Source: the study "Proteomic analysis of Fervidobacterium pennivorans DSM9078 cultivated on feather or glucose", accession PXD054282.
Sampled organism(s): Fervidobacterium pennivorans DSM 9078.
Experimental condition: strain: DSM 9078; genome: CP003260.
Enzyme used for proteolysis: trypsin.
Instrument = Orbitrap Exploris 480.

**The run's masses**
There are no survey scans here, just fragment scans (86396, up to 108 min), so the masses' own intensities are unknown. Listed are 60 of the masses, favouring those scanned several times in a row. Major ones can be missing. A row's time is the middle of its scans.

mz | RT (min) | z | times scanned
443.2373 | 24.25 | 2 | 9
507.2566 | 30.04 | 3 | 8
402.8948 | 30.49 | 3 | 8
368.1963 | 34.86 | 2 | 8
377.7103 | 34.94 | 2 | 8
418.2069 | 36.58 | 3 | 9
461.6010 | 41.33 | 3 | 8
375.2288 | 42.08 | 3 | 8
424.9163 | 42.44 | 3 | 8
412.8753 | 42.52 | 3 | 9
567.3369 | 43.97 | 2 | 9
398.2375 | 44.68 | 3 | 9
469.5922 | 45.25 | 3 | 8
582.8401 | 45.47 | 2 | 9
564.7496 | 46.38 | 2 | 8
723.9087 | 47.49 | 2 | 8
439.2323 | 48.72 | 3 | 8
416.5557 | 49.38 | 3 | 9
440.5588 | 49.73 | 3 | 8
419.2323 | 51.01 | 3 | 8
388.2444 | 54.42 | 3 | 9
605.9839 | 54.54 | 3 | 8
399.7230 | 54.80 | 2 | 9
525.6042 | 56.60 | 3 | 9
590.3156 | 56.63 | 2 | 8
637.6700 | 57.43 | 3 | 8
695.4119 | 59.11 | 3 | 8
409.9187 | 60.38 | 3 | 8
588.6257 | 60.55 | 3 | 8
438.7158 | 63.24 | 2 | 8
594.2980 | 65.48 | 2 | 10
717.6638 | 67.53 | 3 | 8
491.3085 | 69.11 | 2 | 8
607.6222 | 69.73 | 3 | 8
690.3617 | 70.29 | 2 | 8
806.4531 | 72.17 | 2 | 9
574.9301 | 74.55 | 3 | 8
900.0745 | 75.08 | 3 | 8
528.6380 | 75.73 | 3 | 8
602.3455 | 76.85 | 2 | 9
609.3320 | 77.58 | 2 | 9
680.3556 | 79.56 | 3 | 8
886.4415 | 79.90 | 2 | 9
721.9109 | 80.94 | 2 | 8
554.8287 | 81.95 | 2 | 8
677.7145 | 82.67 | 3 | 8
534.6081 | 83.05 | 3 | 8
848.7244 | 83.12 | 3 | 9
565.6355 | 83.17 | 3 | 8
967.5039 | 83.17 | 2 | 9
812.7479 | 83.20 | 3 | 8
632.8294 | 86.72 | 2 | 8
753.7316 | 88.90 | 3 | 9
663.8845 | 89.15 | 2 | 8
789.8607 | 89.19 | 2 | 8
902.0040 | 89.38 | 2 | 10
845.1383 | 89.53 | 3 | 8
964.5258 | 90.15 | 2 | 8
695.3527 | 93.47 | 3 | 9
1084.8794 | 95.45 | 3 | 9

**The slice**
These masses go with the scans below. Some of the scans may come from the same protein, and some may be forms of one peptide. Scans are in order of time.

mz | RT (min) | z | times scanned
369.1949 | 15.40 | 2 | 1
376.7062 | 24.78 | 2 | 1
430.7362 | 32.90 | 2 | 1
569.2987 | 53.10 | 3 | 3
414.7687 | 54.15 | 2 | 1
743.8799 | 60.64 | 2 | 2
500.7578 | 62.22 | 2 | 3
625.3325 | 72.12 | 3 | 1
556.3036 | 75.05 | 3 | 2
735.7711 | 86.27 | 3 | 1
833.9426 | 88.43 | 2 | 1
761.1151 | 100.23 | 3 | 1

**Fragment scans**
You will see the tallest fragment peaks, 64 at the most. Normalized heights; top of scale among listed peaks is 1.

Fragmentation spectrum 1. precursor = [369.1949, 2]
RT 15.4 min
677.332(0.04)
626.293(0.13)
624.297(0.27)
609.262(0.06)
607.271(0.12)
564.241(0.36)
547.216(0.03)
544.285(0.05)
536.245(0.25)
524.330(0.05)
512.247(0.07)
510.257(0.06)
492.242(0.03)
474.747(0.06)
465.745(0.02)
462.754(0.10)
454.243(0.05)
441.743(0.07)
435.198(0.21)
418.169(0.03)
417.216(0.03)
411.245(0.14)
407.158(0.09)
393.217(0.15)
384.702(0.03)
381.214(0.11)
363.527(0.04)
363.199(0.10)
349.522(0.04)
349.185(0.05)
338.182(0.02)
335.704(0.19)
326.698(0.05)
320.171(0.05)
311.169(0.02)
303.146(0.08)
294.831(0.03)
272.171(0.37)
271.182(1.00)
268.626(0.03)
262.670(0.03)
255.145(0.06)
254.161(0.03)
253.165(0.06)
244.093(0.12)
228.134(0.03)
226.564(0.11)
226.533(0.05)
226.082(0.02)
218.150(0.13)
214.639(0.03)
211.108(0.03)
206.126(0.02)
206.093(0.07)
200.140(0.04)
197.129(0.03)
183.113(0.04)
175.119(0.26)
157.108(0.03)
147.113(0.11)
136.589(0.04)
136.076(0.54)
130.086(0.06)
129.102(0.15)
Peptide: GGIEYAK (tentative, 50%) / other (tentative, 50%)
Fragment annotation: imm Y 136.076 | y1-H2O 129.102 | y2 218.150 | y3 381.214 | y1 147.113 | y4 510.257 | y1-NH3 130.086 | a3 200.140 | y4-H2O 492.242 | b3 228.134

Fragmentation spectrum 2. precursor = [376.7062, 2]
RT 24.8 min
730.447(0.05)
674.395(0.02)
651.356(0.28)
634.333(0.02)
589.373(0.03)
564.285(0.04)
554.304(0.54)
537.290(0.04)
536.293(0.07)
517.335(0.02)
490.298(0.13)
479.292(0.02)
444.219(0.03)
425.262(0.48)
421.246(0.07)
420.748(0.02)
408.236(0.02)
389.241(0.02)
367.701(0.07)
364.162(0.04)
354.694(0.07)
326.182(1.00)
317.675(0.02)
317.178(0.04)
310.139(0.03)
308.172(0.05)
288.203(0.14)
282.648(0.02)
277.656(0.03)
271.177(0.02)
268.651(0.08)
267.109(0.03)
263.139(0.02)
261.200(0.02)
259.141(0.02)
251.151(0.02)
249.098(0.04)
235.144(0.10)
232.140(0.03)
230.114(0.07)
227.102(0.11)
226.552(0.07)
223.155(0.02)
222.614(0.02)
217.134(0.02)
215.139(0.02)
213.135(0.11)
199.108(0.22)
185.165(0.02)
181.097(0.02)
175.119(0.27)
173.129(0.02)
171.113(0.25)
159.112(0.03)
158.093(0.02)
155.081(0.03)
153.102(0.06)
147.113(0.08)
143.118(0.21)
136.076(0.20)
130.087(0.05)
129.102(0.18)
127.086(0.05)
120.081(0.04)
Peptide: no peptide assigned

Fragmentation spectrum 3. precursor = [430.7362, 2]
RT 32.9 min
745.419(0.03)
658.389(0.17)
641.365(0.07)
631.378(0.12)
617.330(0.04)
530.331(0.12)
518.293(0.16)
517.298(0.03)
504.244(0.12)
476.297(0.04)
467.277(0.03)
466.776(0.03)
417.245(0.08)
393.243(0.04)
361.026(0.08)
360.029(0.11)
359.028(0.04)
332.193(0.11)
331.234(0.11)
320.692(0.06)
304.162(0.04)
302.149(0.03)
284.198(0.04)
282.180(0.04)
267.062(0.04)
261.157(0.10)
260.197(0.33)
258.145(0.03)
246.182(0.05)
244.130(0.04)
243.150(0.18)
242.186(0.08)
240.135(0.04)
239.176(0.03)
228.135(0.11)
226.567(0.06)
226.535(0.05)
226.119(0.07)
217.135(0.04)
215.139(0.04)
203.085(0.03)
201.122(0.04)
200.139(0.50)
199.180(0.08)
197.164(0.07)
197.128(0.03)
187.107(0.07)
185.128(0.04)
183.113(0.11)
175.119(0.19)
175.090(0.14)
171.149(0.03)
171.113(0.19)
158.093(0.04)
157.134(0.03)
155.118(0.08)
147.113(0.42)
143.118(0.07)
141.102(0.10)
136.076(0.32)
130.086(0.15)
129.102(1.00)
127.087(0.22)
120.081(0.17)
Peptide: AMQIIER (fairly confident, 90%)
Fragment annotation: y1 175.119 | y5 658.389 | a2 175.090 | y4 530.331 | y3 417.245 | y5-NH3 641.365 | y5-H2O^2+ 320.692 | y2 304.162 | y1-NH3 158.093 | b2 203.085

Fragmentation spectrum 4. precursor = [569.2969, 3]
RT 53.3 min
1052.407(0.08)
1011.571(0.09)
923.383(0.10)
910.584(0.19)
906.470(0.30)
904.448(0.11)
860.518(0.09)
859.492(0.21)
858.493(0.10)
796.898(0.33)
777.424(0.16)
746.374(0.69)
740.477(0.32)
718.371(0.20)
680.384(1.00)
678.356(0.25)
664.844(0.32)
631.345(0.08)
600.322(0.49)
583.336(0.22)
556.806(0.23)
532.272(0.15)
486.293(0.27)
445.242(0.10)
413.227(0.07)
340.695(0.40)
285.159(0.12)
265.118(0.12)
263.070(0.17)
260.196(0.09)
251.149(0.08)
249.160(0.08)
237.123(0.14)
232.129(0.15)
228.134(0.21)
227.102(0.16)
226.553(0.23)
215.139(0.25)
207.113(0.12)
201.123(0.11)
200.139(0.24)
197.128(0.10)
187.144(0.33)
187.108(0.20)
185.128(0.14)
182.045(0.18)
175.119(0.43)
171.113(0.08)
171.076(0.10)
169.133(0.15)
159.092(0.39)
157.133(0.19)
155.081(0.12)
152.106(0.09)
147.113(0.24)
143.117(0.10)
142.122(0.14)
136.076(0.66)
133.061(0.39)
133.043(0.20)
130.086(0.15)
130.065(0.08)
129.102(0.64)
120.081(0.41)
Peptide: LTYESPELAEEIRR (fairly confident, 90%)
Fragment annotation: y12^2+ 746.374 | imm Y 136.076 | y10^2+ 600.322 | y1 175.119 | a2 187.144 | y13^2+ 796.898 | y11^2+ 664.844 | b2 215.139 | y9^2+ 556.806 | b2-H2O 197.128

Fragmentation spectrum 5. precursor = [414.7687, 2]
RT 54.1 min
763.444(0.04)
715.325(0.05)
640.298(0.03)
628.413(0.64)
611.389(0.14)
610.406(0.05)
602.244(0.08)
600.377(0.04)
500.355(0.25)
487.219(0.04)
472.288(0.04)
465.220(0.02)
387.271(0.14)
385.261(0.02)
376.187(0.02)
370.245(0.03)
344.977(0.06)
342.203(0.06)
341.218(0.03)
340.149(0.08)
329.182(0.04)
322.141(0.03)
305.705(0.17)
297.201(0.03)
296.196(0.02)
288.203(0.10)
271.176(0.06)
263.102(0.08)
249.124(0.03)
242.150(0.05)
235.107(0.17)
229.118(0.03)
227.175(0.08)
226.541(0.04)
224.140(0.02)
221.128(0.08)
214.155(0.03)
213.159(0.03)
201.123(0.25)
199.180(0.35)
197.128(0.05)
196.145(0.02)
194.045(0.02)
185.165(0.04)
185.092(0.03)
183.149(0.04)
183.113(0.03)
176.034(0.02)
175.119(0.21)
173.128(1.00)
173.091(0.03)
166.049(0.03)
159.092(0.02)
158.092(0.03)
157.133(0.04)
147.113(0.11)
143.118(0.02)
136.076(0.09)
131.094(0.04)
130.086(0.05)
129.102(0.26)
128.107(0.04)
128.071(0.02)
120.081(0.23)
Peptide: SIQLVLR (fairly confident, 85%) / other (doubtful, 15%)
Fragment annotation: a2 173.128 | y5 628.413 | b2 201.123 | y4 500.355 | y1 175.119 | y3 387.271 | y5-NH3 611.389 | y2 288.203 | y2-NH3 271.176 | int. IQ 242.150 | int. LV-CO 185.165 | b3 329.182 | int. QLV 341.218 | int. LV 213.159 | int. IQ-CO 214.155 | y1-NH3 158.092 | b2-H2O 183.113 | y3-NH3 370.245

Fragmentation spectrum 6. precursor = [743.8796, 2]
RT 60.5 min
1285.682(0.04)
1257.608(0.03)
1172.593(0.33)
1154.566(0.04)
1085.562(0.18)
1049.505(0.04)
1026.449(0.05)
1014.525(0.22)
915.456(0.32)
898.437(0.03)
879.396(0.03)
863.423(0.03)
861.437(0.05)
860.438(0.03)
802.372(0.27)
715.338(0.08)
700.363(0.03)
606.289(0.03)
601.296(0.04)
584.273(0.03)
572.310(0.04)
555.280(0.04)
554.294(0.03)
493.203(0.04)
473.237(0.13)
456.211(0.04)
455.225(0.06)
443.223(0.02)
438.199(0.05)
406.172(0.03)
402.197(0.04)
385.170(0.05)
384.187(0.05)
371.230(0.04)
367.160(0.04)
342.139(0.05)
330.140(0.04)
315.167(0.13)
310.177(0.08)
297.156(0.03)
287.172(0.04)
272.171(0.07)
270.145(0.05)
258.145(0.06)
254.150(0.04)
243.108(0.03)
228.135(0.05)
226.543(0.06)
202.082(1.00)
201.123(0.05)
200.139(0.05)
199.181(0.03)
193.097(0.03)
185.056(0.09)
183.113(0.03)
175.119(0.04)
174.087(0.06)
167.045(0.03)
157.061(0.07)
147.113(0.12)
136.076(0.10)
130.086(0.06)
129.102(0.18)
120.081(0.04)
Peptide: SNISAVLSNQYYK (confident, 99%)
Fragment annotation: b2 202.082 | y10 1172.593 | y7 915.456 | y6 802.372 | b10 1014.525 | y1-H2O 129.102 | y9 1085.562 | b3 315.167 | b5 473.237 | y1 147.113 | imm Y 136.076 | b2-NH3 185.056 | y2 310.177 | y5 715.338 | a2 174.087 | b5-H2O 455.225 | int. SAV 258.145 | y1-NH3 130.086 | int. IS 201.123 | b4-NH3 385.170 | b4-H2O 384.187 | int. NI 228.135 | int. NI-CO 200.139 | int. SNQ 330.140 | b6 572.310 | y4 601.296 | b4 402.197 | int. SNQY 493.203 | a3 287.172 | b6-NH3 555.280 | b5-NH3 456.211 | y11 1285.682 | int. ISAV 371.230 | int. NQ 243.108 | y4-NH3 584.273 | int. IS-H2O 183.113 | y7-NH3 898.437 | b6-H2O 554.294 | b3-H2O 297.156 | int. NQY 406.172 | y12^2+ 700.363 | int. LSNQ 443.223

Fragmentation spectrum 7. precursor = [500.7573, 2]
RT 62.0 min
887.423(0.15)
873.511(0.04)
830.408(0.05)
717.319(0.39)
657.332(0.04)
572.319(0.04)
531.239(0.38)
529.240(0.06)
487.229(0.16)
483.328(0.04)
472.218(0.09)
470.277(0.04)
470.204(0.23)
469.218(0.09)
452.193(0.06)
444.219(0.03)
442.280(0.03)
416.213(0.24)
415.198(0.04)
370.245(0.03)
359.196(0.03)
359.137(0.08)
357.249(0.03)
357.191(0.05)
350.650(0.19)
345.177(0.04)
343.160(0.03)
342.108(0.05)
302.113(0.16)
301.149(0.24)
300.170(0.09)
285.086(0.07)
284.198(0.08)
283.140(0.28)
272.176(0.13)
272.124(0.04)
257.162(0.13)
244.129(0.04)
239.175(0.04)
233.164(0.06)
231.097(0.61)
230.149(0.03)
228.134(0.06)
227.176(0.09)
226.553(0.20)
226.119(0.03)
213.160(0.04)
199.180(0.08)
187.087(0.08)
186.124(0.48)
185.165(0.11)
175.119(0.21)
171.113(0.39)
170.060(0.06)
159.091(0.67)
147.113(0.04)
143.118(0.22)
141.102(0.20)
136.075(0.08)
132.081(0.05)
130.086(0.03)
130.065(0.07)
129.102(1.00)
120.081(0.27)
Peptide: not identified

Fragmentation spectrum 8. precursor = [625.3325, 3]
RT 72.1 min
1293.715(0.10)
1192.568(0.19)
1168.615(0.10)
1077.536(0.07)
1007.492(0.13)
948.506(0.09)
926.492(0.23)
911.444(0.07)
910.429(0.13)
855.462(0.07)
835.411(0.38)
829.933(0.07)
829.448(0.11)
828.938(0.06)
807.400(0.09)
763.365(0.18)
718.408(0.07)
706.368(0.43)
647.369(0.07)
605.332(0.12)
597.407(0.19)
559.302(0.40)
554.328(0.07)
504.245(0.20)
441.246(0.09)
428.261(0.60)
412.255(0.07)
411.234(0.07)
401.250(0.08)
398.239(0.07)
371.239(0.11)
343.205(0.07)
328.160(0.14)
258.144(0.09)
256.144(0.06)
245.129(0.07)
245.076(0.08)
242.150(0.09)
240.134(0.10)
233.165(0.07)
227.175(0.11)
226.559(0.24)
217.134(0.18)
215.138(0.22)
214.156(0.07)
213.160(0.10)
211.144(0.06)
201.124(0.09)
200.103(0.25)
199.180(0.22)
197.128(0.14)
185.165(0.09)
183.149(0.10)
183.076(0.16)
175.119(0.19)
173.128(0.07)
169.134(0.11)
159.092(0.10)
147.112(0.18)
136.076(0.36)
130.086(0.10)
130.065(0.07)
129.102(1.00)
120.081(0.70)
Peptide: AQQLLKDEIEFMGPVR (confident, 99%)
Fragment annotation: imm F 120.081 | y4 428.261 | y6 706.368 | y5 559.302 | y7 835.411 | b2 200.103 | b8 926.492 | int. LL-CO 199.180 | y10 1192.568 | y1 175.119 | b2-NH3 183.076 | b3 328.160 | int. PV 197.128 | int. PV-CO 169.134 | int. LL 227.175 | y3 371.239 | b10 1168.615 | int. QL 242.150 | b4 441.246 | int. DE 245.076 | y4-NH3 411.234 | int. QL-CO 214.156 | y9 1077.536 | b5 554.328 | y14-H2O^2+ 828.938

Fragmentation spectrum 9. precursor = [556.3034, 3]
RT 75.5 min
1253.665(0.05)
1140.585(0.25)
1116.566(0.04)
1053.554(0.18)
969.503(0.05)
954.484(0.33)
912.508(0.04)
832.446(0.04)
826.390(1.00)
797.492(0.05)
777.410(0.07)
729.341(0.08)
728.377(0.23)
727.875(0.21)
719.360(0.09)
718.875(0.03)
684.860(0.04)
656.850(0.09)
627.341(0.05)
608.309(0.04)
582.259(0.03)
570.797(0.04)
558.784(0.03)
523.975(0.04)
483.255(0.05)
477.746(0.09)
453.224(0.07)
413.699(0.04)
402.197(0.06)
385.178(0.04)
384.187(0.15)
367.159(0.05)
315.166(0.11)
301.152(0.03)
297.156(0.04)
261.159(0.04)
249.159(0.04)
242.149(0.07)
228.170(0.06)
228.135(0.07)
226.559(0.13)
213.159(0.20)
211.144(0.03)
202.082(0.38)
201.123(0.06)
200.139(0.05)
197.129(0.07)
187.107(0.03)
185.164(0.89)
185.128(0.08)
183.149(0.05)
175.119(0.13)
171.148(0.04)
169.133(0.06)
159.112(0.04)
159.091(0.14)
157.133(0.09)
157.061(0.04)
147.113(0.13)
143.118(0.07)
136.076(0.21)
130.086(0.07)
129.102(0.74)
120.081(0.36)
Peptide: LVSNLSVKPFEFMR (confident, 99%)
Fragment annotation: y6 826.390 | a2 185.164 | int. SN 202.082 | imm F 120.081 | y7 954.484 | y9 1140.585 | y12^2+ 13C 728.377 | y12^2+ 727.875 | b2 213.159 | y8 1053.554 | y1 175.119 | int. SNL 315.166 | y12-NH3^2+ 719.360 | y7^2+ 477.746 | y5 729.341 | y13^2+ 777.410 | y3 453.224 | int. NL 228.135 | int. VK 228.170 | int. LS 201.123 | int. SNLS 402.197 | y10^2+ 627.341 | int. NL-CO 200.139 | y10 1253.665 | y9^2+ 570.797 | y6^2+ 413.699 | int. VS-CO 159.112 | int. SNL-H2O 297.156 | int. VS 187.107 | int. VSN 301.152 | y12-H2O^2+ 718.875

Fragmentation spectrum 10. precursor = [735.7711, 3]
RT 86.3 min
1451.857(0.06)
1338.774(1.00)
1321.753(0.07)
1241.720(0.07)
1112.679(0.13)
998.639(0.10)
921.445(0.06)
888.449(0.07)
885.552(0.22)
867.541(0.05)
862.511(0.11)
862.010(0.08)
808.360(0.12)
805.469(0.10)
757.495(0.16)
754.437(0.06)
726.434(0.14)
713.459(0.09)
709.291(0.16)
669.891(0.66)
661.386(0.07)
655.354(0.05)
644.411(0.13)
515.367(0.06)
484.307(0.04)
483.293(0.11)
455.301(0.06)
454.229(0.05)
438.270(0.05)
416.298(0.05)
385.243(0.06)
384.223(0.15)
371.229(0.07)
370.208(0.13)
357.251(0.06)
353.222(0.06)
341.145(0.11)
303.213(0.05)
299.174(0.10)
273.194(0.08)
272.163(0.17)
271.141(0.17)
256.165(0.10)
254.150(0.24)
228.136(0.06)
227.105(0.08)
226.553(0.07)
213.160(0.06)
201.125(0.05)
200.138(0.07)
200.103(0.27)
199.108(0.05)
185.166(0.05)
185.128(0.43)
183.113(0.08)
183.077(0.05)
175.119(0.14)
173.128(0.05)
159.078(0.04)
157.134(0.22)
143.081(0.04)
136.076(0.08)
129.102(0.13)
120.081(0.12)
Peptide: IAAQVLSALPENLQIEVIKR (confident, 99%)
Fragment annotation: y11 1338.774 | y11^2+ 669.891 | b2 185.128 | int. AQ 200.103 | int. LSA-H2O 254.150 | y7 885.552 | a2 157.134 | int. AAQ 271.141 | int. LSA 272.163 | y6 757.495 | b4 384.223 | y1 175.119 | y12^2+ 726.434 | int. AAQV 370.208 | y5 644.411 | y9 1112.679 | y15^2+ 13C 862.511 | b5 483.293 | int. PEN 341.145 | b3 256.165 | y8 998.639 | int. AQV 299.174 | y14^2+ 805.469 | y15^2+ 862.010 | int. PE 227.105 | int. LS-H2O 183.113 | y10 1241.720 | y11-NH3 1321.753 | int. VLSA 371.229 | y3-NH3^2+ 200.138 | int. LSAL 385.243 | int. QV 228.136 | int. VL 213.160 | y4 515.367 | y12 1451.857 | a5 455.301 | int. LPEN 454.229 | y3 416.298 | int. LS-CO 173.128 | int. LS 201.125 | y2 303.213 | int. PE-CO 199.108 | int. VL-CO 185.166 | int. SA 159.078 | int. AA 143.081
Likely also present: GGRDVAVVDSLTLLVGSETC(cam)R, charge 3, m/z 735.39; its peaks: b7 655.354 | y6 709.291 | y7 808.360 | y8 921.445

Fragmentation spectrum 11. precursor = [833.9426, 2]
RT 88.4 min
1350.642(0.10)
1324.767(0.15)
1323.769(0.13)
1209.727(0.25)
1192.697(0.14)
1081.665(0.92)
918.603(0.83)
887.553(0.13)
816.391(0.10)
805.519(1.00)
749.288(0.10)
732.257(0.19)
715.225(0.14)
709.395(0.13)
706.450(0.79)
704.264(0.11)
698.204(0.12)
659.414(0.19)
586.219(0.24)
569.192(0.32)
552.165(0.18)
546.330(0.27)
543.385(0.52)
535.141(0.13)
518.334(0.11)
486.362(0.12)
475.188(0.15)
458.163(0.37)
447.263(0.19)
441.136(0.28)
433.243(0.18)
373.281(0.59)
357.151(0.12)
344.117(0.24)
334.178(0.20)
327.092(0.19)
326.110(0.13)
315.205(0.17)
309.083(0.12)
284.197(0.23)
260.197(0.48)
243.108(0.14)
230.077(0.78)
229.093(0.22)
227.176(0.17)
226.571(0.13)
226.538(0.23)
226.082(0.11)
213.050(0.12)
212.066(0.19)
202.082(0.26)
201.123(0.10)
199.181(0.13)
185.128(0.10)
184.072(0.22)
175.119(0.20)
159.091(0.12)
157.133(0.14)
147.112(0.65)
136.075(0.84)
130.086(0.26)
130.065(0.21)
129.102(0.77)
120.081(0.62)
Peptide: NDNNQYIVYGILLK (confident, 99%)
Fragment annotation: y7 805.519 | y9 1081.665 | imm Y 136.075 | y8 918.603 | y6 706.450 | b2 230.077 | y1-H2O 129.102 | y1 147.112 | y3 373.281 | y5 543.385 | y2 260.197 | b4 458.163 | b5-NH3 569.192 | b4-NH3 441.136 | y1-NH3 130.086 | a2 202.082 | y10 1209.727 | b5 586.219 | b3 344.117 | int. GIL 284.197 | int. NN 229.093 | int. YGI 334.178 | b6-NH3 732.257 | b2-H2O 212.066 | b3-NH3 327.092 | int. YGIL 447.263 | int. IVYG 433.243 | int. IL 227.176 | y11 13C 1324.767 | int. NQ 243.108 | y10-NH3 1192.697 | int. IL-CO 199.181 | y11 1323.769 | b3-H2O 326.110 | b2-NH3 213.050 | int. NNQ 357.151 | y4 486.362 | b6 749.288

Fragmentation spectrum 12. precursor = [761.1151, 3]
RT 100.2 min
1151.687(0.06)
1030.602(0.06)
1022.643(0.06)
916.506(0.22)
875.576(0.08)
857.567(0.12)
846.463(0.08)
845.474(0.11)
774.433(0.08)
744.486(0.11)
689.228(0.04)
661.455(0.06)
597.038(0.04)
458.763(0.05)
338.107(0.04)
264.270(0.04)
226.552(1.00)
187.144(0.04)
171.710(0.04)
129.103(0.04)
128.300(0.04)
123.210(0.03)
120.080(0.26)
Peptide: no peptide assigned

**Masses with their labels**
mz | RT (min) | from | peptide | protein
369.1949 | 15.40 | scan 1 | GGIEYAK (uncertain) | Flagellar motor switch protein FliG (H9UCB1), if the peptide is right
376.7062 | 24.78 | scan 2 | unlabelled | -
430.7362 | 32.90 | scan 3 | AMQIIER | Flagellar motor switch protein FliG (H9UCB1)
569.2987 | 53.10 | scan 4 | LTYESPELAEEIRR | Flagellar motor switch protein FliG (H9UCB1)
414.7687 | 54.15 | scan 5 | SIQLVLR | Flagellar motor switch protein FliG (H9UCB1)
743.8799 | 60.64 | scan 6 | SNISAVLSNQYYK | CRISPR-associated protein, Cmr1 family (H9UDL2)
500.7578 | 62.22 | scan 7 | unlabelled | -
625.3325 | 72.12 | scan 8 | AQQLLKDEIEFMGPVR | Flagellar motor switch protein FliG (H9UCB1)
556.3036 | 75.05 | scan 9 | LVSNLSVKPFEFMR | Flagellar motor switch protein FliG (H9UCB1)
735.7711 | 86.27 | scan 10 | IAAQVLSALPENLQIEVIKR | Flagellar motor switch protein FliG (H9UCB1)
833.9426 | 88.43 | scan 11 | NDNNQYIVYGILLK | CRISPR-associated protein, Cmr1 family (H9UDL2)
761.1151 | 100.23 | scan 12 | unlabelled | -

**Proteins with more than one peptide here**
- Scans 3, 4, 5, 8, 9 and 10: 6 peptides of Flagellar motor switch protein FliG (Ferpe_1047, H9UCB1). These scans cover residues 91-111, 141-160, 219-232, 247-253 and 283-298 of its 334 residues. Scan 1 may belong here too.
- Scans 6 and 11: 2 peptides of CRISPR-associated protein, Cmr1 family (Ferpe_1537, H9UDL2). These scans cover residues 390-416 of its 465 residues.